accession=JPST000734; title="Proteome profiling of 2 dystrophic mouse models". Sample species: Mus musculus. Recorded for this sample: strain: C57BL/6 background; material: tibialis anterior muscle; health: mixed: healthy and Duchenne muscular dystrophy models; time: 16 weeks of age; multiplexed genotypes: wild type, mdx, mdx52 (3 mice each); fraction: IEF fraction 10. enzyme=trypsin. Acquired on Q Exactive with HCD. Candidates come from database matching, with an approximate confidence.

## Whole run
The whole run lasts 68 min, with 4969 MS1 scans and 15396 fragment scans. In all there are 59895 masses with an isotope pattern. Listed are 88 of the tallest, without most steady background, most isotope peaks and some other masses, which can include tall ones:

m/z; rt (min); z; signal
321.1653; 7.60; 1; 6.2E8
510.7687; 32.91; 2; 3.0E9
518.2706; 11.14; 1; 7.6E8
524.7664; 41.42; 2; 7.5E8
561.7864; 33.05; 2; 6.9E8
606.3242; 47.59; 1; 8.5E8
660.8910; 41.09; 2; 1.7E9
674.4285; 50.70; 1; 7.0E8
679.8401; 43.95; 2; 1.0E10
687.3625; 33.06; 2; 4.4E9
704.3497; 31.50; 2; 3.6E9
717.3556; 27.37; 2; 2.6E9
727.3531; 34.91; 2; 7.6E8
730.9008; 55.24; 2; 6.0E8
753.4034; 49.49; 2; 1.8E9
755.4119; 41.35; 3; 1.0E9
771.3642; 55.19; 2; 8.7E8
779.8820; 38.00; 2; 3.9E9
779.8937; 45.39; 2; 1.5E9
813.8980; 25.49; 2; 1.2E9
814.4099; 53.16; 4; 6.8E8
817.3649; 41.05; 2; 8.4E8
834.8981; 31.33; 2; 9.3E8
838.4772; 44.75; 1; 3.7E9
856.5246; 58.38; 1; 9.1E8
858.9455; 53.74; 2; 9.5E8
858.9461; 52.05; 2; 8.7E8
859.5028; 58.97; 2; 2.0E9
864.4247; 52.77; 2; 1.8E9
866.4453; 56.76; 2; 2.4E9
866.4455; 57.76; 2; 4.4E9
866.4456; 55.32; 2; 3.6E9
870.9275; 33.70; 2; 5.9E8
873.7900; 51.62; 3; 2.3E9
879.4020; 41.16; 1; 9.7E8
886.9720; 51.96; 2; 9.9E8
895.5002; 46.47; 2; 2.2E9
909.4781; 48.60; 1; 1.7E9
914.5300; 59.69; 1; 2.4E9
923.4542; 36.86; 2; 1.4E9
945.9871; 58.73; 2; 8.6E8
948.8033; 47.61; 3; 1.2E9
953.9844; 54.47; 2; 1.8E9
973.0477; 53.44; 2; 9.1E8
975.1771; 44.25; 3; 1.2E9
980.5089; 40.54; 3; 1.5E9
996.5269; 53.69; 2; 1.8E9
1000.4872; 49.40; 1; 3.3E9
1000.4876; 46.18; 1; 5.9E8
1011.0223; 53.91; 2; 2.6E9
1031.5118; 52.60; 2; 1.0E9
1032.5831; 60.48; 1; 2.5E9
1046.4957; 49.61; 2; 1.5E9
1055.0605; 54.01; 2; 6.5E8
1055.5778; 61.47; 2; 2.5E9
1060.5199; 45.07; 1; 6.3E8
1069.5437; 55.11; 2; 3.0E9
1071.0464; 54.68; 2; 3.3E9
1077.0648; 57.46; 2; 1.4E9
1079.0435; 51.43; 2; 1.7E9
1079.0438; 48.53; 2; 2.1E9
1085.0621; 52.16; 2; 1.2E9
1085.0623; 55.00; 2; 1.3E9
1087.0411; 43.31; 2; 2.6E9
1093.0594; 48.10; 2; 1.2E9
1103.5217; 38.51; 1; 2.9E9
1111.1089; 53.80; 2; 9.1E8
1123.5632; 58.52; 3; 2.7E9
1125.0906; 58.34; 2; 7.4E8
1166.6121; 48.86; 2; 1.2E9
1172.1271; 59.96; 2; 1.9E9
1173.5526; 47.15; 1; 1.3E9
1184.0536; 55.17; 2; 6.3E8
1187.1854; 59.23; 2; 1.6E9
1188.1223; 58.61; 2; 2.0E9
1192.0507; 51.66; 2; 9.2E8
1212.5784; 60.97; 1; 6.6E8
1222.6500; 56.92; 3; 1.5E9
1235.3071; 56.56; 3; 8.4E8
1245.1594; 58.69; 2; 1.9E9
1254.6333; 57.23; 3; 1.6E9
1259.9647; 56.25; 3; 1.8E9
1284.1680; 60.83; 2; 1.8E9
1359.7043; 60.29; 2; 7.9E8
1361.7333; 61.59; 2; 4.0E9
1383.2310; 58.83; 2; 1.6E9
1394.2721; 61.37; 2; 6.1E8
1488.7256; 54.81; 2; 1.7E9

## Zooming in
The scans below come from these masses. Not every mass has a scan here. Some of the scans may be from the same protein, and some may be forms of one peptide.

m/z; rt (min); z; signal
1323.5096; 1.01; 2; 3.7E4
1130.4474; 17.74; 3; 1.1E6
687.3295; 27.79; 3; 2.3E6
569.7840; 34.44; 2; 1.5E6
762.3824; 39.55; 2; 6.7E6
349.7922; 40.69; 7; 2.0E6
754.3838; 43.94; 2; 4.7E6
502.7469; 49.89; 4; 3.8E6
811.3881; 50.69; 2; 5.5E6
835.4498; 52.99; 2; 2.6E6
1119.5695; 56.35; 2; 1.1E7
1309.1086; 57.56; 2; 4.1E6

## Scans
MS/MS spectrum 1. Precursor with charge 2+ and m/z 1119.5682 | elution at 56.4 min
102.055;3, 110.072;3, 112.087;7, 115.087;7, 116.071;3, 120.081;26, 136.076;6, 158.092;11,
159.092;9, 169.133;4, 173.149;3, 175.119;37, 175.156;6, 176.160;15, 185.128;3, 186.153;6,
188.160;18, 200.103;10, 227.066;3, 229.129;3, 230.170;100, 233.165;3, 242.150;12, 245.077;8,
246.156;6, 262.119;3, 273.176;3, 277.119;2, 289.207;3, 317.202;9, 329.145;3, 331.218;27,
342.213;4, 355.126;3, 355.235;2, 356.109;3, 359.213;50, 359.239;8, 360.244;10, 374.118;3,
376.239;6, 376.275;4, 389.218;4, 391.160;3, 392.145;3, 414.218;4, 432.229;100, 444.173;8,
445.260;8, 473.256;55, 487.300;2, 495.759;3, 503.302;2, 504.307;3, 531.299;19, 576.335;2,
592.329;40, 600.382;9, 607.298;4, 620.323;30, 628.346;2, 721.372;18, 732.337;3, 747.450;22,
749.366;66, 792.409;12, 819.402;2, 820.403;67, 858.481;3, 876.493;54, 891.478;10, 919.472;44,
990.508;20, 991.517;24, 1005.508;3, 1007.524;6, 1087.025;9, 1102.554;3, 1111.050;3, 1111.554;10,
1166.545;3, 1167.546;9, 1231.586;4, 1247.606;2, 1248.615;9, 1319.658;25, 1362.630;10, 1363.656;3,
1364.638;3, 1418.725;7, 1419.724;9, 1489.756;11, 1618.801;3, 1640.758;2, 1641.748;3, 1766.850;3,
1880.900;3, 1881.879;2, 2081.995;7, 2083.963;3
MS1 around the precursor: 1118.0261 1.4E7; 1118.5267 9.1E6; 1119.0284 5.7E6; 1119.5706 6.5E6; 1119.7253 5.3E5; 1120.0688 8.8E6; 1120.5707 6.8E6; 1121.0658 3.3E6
Call: [+229.1629]-ENFEAVAQEDEFLQLAR [near certain, 99%]
Annotated peaks: [(230.170, "tag ion"), (820.403, "b5"), (749.366, "b4"), (473.256, "b2"), (876.493, "y7"), (359.213, "b1"), (919.472, "b6"), (592.329, "a3"), (175.119, "y1"), (620.323, "b3"), (331.218, "a1"), (120.081, "F immonium"), (1319.658, "y11"), (991.517, "y8"), (747.450, "y6"), (990.508, "b7"), (721.372, "a4"), (792.409, "a5"), (242.150, "int LQ"), (158.092, "y1-NH3"), (1489.756, "y13"), (891.478, "a6"), (200.103, "int AQ"), (1362.630, "b10"), (1419.724, "y12 13C"), (600.382, "y5"), (1248.615, "y10"), (445.260, "a2"), (359.239, "y3"), (245.077, "int ED"), (444.173, "int AQED"), (112.087, "R-NH3 immonium"), (1418.725, "y12"), (246.156, "y2"), (342.213, "y3-NH3"), (389.218, "int FLQ"), (1231.586, "y10-NH3"), (858.481, "y7-H2O"), (732.337, "b4-NH3"), (356.109, "int EDE-H2O"), (262.119, "int NF"), (374.118, "int EDE"), (227.066, "int ED-H2O"), (185.128, "int LA"), (329.145, "int AQE"), (1618.801, "y14"), (1111.050, "precursor-NH3++"), (392.145, "int DEF"), (1102.554, "y9-H2O"), (391.160, "int NFE"), (229.129, "y2-NH3"), (102.055, "E immonium"), (487.300, "y4"), (277.119, "int FE"), (355.235, "int LQL"), (1247.606, "b9")]

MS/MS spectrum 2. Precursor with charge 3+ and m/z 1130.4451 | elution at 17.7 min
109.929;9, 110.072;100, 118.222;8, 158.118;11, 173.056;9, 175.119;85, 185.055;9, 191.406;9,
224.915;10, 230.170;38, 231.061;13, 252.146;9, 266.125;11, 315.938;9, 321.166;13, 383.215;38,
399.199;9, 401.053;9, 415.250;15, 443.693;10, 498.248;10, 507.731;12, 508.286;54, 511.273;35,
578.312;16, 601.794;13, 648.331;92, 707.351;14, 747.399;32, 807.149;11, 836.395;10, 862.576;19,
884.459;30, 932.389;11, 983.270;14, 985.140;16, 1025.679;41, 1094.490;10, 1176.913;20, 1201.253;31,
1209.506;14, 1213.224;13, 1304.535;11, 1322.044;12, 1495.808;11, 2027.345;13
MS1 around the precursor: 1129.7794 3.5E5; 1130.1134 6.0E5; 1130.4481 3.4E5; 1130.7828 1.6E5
Call: [+229.1629]-QGYEEEEDDDDDDGDDDSTEHVHQAHR picked at isotope +2 [very likely, 90%]
Annotated peaks: [(110.072, "H immonium"), (648.331, "y5"), (175.119, "y1"), (230.170, "tag ion"), (383.215, "y3"), (511.273, "y4"), (747.399, "y6"), (884.459, "y7"), (578.312, "b3"), (415.250, "b2"), (707.351, "b4"), (1209.506, "b8"), (231.061, "int DD"), (266.125, "int HQ"), (1094.490, "b7"), (836.395, "b5"), (498.248, "y8-H2O++"), (173.056, "int DG")]

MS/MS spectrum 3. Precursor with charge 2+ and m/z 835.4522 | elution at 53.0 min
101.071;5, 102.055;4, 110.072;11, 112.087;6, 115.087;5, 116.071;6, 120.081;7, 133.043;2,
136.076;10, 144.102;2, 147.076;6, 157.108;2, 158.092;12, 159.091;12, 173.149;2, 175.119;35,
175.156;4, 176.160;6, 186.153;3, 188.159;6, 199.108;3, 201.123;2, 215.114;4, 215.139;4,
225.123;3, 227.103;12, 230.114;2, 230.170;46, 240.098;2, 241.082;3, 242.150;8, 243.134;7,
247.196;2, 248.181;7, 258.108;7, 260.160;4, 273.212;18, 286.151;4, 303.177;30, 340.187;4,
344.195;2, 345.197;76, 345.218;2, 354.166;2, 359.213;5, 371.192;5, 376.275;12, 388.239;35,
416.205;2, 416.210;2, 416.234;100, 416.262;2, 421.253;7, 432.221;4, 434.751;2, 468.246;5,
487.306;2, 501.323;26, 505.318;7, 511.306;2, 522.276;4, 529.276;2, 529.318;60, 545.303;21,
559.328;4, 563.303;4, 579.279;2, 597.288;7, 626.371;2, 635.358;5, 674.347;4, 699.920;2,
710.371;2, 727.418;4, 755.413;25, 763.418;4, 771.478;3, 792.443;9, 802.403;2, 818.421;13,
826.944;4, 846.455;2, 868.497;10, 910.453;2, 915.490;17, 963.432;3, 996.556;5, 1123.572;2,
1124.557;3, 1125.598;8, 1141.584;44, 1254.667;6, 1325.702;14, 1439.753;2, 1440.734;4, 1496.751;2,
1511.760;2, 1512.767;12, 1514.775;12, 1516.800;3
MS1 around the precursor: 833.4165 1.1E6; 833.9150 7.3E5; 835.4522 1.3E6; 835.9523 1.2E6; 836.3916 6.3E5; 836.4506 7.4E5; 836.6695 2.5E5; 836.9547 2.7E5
Call: [+229.1629]-DALPELQELEAGR [near certain, 99%]
Annotated peaks: [(416.234, "b2"), (345.197, "b1"), (529.318, "b3"), (230.170, "tag ion"), (1141.584, "y10"), (175.119, "y1"), (388.239, "a2"), (303.177, "y3"), (501.323, "a3"), (755.413, "b5"), (545.303, "y5"), (915.490, "y8"), (1325.702, "y12"), (158.092, "y1-NH3"), (227.103, "int PE"), (868.497, "b6"), (1125.598, "b8"), (242.150, "int LQ"), (258.108, "int QE"), (597.288, "int PELQE"), (243.134, "int EL"), (1254.667, "y11"), (112.087, "R-NH3 immonium"), (371.192, "int ELQ"), (101.071, "Q immonium"), (468.246, "int PELQ"), (996.556, "b7"), (215.114, "y2-NH3"), (674.347, "y6"), (286.151, "y3-NH3"), (102.055, "E immonium"), (340.187, "int LPE"), (727.418, "a5"), (826.944, "precursor-NH3++"), (432.221, "y4"), (215.139, "int EL-CO"), (1124.557, "y10-NH3"), (225.123, "int EL-H2O"), (199.108, "int PE-CO"), (230.114, "int QE-CO"), (1123.572, "y10-H2O"), (626.371, "b4"), (157.108, "y1-H2O"), (802.403, "y7"), (710.371, "int PELQEL"), (511.306, "b3-H2O"), (240.098, "int QE-H2O")]

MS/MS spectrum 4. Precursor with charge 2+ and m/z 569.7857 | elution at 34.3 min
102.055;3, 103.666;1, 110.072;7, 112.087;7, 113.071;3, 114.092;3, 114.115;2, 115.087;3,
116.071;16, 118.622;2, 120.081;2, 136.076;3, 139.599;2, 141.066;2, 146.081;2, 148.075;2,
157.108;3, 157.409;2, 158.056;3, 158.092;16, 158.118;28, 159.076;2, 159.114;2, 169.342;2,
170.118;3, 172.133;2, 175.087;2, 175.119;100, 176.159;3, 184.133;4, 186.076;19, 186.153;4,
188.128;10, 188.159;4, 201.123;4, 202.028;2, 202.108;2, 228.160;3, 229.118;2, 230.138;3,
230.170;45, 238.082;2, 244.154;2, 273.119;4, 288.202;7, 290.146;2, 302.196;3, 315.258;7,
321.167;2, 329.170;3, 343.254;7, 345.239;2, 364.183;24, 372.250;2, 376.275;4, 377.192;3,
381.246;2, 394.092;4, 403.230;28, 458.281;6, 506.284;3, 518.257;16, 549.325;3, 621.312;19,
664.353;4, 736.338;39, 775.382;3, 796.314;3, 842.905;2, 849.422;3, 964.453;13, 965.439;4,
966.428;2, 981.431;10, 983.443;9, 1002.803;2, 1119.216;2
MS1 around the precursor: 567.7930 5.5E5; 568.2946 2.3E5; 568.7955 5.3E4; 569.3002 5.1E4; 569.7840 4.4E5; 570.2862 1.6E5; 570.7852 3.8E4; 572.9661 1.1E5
Call: [+229.1629]-LM[+31.9898]DDLDR [very likely, 90%]
Annotated peaks: [(175.119, "y1"), (230.170, "tag ion"), (736.338, "b4"), (403.230, "y3"), (621.312, "b3"), (518.257, "y4"), (158.092, "y1-NH3"), (964.453, "b6"), (112.087, "R-NH3 immonium"), (343.254, "b1"), (315.258, "a1"), (394.092, "int M[+31.9898]DD"), (201.123, "int DL-CO"), (273.119, "y2-NH3"), (506.284, "b2"), (157.108, "y1-H2O"), (849.422, "b5"), (796.314, "y6"), (229.118, "int DL"), (290.146, "y2")]

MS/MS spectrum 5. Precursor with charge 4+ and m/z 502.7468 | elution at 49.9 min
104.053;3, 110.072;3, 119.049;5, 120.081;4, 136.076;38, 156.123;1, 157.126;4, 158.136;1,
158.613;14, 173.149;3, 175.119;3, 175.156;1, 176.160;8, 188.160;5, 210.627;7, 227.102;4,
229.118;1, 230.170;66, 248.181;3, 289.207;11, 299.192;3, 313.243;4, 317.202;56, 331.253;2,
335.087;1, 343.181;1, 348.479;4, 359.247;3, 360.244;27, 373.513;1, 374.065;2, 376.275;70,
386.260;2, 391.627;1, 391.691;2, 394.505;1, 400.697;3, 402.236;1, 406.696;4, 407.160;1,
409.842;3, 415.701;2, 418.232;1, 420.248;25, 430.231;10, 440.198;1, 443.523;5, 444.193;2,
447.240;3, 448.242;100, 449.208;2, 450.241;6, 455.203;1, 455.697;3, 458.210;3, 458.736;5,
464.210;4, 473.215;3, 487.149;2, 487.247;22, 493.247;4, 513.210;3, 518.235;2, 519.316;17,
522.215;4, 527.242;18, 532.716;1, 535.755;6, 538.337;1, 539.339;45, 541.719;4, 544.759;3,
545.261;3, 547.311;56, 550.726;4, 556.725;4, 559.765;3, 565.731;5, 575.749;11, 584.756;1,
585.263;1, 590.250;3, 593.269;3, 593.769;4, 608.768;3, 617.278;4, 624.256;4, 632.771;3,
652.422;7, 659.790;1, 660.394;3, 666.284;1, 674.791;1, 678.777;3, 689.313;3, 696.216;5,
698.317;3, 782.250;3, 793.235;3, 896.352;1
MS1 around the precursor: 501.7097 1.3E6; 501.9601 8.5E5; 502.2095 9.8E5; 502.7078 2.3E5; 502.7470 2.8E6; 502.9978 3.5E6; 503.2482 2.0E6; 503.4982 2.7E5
Call: [+229.1629]-SMVLDDDSPEIYK[+229.1629] and a calcium ion in place of two protons (+37.947 Da), position not fixed by the fragments [very likely, 90%]
Annotated peaks: [(448.242, "b2"), (376.275, "y1"), (230.170, "tag ion"), (547.311, "b3"), (317.202, "b1"), (539.339, "y2"), (136.076, "Y immonium"), (420.248, "a2"), (519.316, "a3"), (289.207, "a1"), (430.231, "b2-H2O"), (652.422, "y3"), (617.278, "y8++"), (227.102, "int PE"), (104.053, "M immonium"), (559.765, "y7++"), (608.768, "y8-NH3++"), (359.247, "y1-NH3"), (660.394, "b4"), (674.791, "y9++"), (666.284, "y9-NH3++"), (229.118, "int LD")]

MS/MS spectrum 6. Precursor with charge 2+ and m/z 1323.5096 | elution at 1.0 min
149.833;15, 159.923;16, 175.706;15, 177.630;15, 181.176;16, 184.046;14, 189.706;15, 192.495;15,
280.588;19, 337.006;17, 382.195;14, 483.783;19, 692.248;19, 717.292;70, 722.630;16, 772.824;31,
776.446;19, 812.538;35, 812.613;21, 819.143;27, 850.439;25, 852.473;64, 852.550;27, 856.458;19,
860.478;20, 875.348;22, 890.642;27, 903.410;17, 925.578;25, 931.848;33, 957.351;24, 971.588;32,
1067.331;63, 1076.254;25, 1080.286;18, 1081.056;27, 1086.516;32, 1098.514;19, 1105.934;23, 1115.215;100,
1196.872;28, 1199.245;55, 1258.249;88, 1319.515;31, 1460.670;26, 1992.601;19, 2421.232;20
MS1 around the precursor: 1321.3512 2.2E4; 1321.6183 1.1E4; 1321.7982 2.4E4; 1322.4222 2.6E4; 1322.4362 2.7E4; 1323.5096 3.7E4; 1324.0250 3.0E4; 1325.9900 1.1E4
Call: none found

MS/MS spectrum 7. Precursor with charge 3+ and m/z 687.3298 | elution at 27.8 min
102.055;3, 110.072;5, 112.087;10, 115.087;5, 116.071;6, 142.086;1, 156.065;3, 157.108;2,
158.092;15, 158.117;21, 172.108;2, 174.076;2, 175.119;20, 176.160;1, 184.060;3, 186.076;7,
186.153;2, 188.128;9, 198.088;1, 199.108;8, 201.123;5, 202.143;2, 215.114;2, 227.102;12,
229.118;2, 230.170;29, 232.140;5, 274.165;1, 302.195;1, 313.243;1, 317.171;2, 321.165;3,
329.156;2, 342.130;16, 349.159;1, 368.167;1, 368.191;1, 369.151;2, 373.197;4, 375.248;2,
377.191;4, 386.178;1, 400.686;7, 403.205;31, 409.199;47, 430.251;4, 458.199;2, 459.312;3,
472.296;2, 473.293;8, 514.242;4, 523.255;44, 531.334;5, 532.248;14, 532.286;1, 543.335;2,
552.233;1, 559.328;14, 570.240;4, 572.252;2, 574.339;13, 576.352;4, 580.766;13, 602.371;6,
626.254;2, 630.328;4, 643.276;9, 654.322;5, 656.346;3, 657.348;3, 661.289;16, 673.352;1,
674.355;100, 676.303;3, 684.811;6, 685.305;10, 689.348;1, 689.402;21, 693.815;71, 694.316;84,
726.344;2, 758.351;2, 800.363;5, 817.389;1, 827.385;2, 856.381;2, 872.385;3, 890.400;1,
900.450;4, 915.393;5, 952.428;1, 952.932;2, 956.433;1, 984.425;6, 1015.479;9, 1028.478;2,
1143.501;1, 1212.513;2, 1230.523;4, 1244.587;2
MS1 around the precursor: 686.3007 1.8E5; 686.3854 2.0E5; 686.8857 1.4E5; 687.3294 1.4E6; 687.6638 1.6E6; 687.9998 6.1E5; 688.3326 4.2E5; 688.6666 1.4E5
Call: [+229.1629]-TK[+100.0160]DPEDLDREEGNGR [very likely, 90%]
Annotated peaks: [(674.355, "b3"), (694.316, "y12++ 13C"), (693.815, "y12++"), (409.199, "y7++"), (523.255, "y9++"), (403.205, "y4"), (230.170, "tag ion"), (175.119, "y1"), (342.130, "int DPE"), (661.289, "y6"), (158.092, "y1-NH3"), (559.328, "b2"), (532.248, "y5"), (580.766, "y10++"), (227.102, "int PE"), (112.087, "R-NH3 immonium"), (685.305, "y12-NH3++"), (643.276, "y6-H2O"), (1015.479, "b6"), (199.108, "int PE-CO"), (400.686, "y7-NH3++"), (684.811, "y12-H2O++"), (800.363, "y7-NH3"), (232.140, "y2"), (915.393, "y8-NH3"), (201.123, "int DL-CO"), (531.334, "a2"), (900.450, "b5"), (570.240, "int K[+100.0160]DPE"), (102.055, "E immonium"), (656.346, "b3-H2O"), (1028.478, "y9-NH3"), (856.381, "y14-H2O++"), (157.108, "y1-H2O"), (458.199, "y8-NH3++"), (329.156, "y3-NH3"), (215.114, "y2-NH3"), (726.344, "int PEDLDR"), (572.252, "y10-NH3++"), (229.118, "int DL"), (817.389, "y7"), (386.178, "y4-NH3"), (1143.501, "y10-NH3")]

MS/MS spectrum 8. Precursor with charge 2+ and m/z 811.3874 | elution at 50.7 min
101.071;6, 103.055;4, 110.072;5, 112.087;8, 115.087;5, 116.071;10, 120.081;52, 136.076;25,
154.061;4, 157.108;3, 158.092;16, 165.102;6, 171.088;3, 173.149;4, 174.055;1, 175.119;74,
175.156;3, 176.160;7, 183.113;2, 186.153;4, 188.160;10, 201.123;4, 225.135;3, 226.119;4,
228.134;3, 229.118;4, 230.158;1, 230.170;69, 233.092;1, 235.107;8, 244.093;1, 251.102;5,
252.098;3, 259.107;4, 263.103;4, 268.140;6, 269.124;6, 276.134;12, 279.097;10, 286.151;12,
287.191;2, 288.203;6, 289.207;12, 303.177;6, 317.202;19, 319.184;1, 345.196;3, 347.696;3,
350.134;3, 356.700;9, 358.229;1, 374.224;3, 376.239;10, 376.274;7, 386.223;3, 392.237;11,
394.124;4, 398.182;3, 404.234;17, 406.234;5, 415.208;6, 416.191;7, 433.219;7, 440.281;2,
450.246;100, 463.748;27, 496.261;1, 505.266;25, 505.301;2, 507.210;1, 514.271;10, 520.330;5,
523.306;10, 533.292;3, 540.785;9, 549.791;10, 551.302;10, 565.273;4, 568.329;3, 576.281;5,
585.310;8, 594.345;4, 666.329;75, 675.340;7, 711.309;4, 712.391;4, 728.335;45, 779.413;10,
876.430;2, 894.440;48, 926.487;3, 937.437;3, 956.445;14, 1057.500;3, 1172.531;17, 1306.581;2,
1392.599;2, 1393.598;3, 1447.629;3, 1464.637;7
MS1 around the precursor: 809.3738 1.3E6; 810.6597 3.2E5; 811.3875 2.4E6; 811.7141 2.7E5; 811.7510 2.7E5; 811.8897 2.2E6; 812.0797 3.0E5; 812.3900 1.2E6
Call: [+229.1629]-SSFDLDYDFQR [near certain, 99%]
Annotated peaks: [(450.246, "y3"), (666.329, "b4"), (175.119, "y1"), (230.170, "tag ion"), (120.081, "F immonium"), (894.440, "b6"), (728.335, "y5"), (136.076, "Y immonium"), (317.202, "b1"), (1172.531, "b8"), (404.234, "b2"), (158.092, "y1-NH3"), (956.445, "y7"), (286.151, "y2-NH3"), (289.207, "a1"), (276.134, "int FQ"), (779.413, "b5"), (551.302, "b3"), (279.097, "int DY"), (376.239, "a2"), (523.306, "a3"), (112.087, "R-NH3 immonium"), (235.107, "int SF"), (433.219, "y3-NH3"), (303.177, "y2"), (101.071, "Q immonium"), (251.102, "int DY-CO"), (229.118, "int DL"), (565.273, "y4"), (201.123, "int DL-CO"), (263.103, "int FD"), (394.124, "int DYD"), (711.309, "y5-NH3"), (386.223, "b2-H2O"), (533.292, "b3-H2O"), (350.134, "int SFD"), (157.108, "y1-H2O"), (1057.500, "b7"), (876.430, "b6-H2O"), (507.210, "int DLDY")]

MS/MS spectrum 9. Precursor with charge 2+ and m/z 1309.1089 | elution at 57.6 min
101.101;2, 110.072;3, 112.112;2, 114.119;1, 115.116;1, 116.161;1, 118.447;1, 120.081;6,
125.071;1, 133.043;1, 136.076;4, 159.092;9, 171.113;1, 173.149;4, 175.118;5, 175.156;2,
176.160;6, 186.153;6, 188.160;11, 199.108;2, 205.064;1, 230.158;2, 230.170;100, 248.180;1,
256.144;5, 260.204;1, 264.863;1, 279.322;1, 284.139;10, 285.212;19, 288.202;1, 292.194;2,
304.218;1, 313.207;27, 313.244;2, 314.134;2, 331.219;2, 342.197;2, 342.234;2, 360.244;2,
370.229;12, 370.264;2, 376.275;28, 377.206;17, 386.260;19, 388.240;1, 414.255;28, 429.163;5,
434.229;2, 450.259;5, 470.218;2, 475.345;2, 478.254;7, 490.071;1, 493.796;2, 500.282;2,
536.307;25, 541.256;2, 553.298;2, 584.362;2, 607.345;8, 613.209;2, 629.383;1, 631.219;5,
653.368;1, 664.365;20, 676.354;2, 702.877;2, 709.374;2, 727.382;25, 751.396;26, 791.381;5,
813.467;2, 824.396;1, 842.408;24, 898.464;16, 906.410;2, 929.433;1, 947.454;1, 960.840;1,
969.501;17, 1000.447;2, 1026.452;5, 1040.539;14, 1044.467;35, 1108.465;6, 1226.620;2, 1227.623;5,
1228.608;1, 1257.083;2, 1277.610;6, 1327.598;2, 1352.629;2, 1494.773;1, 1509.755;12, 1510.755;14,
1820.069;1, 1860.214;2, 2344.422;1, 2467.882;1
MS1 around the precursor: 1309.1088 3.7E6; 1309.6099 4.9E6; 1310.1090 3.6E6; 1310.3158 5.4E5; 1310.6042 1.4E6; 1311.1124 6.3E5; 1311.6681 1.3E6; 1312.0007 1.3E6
Call: [+229.1629]-M[+15.9949]TPTDDSDPWWAAFSGAC[+57.0215]K[+229.1629] [near certain, 99%]
Annotated peaks: [(230.170, "tag ion"), (1044.467, "b8-CH4SO"), (414.255, "b2-CH4SO"), (376.275, "y1"), (751.396, "y5"), (727.382, "b5-CH4SO"), (536.307, "y2"), (842.408, "b6-CH4SO"), (664.365, "y4"), (377.206, "b1"), (969.501, "y7"), (898.464, "y6"), (1510.755, "y11 13C"), (1040.539, "y8"), (1509.755, "y11"), (159.092, "W immonium"), (607.345, "y3"), (478.254, "b2"), (1108.465, "b8"), (120.081, "F immonium"), (631.219, "int PTDDSD"), (791.381, "b5"), (450.259, "a2"), (429.163, "int PTDD"), (1226.620, "y9"), (906.410, "b6"), (314.134, "int PTD"), (1327.598, "b10-CH4SO"), (676.354, "b4"), (541.256, "int PWWA"), (470.218, "int PWW"), (133.043, "C(cam) immonium")]

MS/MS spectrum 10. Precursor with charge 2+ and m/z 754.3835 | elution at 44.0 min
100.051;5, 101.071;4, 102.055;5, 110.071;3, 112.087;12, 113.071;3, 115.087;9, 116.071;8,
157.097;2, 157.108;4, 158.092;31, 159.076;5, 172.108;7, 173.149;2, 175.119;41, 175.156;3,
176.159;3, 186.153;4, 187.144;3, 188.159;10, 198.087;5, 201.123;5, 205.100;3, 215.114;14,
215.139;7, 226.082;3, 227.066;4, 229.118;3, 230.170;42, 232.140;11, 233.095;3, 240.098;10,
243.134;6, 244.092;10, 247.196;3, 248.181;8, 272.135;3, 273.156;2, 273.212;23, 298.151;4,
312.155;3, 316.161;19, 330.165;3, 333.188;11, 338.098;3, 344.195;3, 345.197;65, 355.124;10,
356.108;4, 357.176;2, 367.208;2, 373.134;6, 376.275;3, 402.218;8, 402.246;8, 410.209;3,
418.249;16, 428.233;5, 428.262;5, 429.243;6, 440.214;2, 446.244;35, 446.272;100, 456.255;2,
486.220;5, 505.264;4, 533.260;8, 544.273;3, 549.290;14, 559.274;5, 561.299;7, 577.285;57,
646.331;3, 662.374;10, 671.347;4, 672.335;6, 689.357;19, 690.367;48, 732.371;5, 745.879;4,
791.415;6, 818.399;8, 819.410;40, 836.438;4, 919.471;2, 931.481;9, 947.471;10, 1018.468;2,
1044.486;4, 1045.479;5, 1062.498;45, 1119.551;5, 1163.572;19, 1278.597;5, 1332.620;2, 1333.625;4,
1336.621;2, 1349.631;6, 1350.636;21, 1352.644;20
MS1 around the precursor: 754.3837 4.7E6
Call: [+229.1629]-DTMLEQDITGR [near certain, 99%]
Annotated peaks: [(446.272, "y4"), (345.197, "b1"), (577.285, "b3"), (690.367, "b4"), (1062.498, "b7"), (230.170, "tag ion"), (175.119, "y1"), (819.410, "b5"), (446.244, "b2"), (158.092, "y1-NH3"), (1163.572, "y10"), (689.357, "y6"), (316.161, "y3-NH3"), (418.249, "a2"), (549.290, "a3"), (215.114, "y2-NH3"), (112.087, "R-NH3 immonium"), (232.140, "y2"), (333.188, "y3"), (662.374, "a4"), (355.124, "int EQD-H2O"), (244.092, "int QD"), (947.471, "b6"), (931.481, "y8"), (818.399, "y7"), (561.299, "y5"), (215.139, "int IT"), (429.243, "y4-NH3"), (243.134, "int LE"), (791.415, "a5"), (373.134, "int EQD"), (672.335, "y6-NH3"), (201.123, "int DI-CO"), (428.233, "b2-H2O"), (428.262, "y4-H2O"), (559.274, "b3-H2O"), (102.055, "E immonium"), (159.076, "int TG"), (1045.479, "b7-NH3"), (486.220, "int LEQD"), (101.071, "Q immonium"), (671.347, "y6-H2O"), (157.108, "y1-H2O"), (1044.486, "b7-H2O"), (544.273, "y5-NH3"), (187.144, "int IT-CO"), (229.118, "int DI"), (233.095, "int TM"), (312.155, "int DIT-H2O"), (330.165, "int DIT"), (205.100, "int TM-CO"), (919.471, "a6"), (357.176, "int QDI")]

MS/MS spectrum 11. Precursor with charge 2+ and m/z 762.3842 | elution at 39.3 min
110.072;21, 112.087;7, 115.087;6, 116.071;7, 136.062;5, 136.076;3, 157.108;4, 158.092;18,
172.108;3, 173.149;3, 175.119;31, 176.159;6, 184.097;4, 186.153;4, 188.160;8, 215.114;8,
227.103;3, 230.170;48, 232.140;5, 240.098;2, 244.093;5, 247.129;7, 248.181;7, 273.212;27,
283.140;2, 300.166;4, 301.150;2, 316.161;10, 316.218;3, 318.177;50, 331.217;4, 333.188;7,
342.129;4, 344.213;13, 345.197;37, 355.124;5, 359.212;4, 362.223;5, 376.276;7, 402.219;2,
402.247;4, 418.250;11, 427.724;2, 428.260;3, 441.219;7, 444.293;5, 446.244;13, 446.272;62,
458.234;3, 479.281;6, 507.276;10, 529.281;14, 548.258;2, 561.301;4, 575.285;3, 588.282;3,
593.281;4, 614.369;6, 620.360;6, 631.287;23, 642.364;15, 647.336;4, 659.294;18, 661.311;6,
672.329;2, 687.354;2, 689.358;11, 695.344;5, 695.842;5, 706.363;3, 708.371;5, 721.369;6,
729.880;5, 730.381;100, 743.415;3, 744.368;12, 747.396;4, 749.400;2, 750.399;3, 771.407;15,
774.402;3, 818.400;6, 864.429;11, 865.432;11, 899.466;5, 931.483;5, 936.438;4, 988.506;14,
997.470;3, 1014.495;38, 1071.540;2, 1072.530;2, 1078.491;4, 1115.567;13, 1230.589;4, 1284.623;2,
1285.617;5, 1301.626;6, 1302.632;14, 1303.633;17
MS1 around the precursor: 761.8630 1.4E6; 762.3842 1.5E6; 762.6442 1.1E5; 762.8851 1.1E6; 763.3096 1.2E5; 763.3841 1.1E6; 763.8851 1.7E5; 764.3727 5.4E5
Relative to scan 10, the neutral mass is about 16.00 Da heavier. Recurring here: that scan's y1, y2, y3, y4, y5, y6, y7 and y8. Moved by the same mass: that scan's b3 to 593.281, b4 to 706.363, b7 to 1078.491.
Call: [+229.1629]-DTM[+15.9949]LEQDITGR [near certain, 99%]
Annotated peaks: [(730.381, "precursor-CH4SO++"), (446.272, "y4"), (230.170, "tag ion"), (1014.495, "b7-CH4SO"), (345.197, "b1"), (175.119, "y1"), (158.092, "y1-NH3"), (642.364, "b4-CH4SO"), (771.407, "b5-CH4SO"), (529.281, "b3-CH4SO"), (1115.567, "y10-CH4SO"), (446.244, "b2"), (689.358, "y6"), (418.250, "a2"), (316.161, "y3-NH3"), (215.114, "y2-NH3"), (333.188, "y3"), (112.087, "R-NH3 immonium"), (818.400, "y7"), (232.140, "y2"), (931.483, "y8"), (899.466, "b6-CH4SO"), (561.301, "y5"), (157.108, "y1-H2O"), (593.281, "b3"), (1078.491, "b7"), (706.363, "b4"), (428.260, "y4-H2O"), (672.329, "y6-NH3")]

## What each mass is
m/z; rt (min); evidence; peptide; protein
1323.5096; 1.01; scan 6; unlabelled; -
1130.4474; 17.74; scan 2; [+229.1629]-QGYEEEEDDDDDDGDDDSTEHVHQAHR picked at isotope +2; Hrc
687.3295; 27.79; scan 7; [+229.1629]-TK[+100.0160]DPEDLDREEGNGR; Nexn
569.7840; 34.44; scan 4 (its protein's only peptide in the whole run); [+229.1629]-LM[+31.9898]DDLDR; S100a6 (rests on one peptide)
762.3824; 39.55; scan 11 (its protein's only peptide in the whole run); [+229.1629]-DTM[+15.9949]LEQDITGR; Dst (rests on one peptide)
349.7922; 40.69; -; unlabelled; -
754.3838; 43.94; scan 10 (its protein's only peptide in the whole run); [+229.1629]-DTMLEQDITGR; Dst (rests on one peptide)
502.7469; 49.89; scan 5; [+229.1629]-SMVLDDDSPEIYK[+229.1629] and a calcium ion in place of two protons (+37.947 Da), position not fixed by the fragments; Nexn
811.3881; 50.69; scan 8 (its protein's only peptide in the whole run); [+229.1629]-SSFDLDYDFQR; Hnrnpc (rests on one peptide)
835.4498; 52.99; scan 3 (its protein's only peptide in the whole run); [+229.1629]-DALPELQELEAGR; Slx9 (rests on one peptide)
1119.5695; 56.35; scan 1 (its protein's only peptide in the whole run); [+229.1629]-ENFEAVAQEDEFLQLAR; Klhl30 (rests on one peptide)
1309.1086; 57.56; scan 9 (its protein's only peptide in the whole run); [+229.1629]-M[+15.9949]TPTDDSDPWWAAFSGAC[+57.0215]K[+229.1629]; Acy1 (rests on one peptide)

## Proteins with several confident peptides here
- Scans 5 and 7: 2 peptides of Nexilin (Nexn, Q7TPW1). These scans cover residues 121-135 and 281-293 of its 607 residues.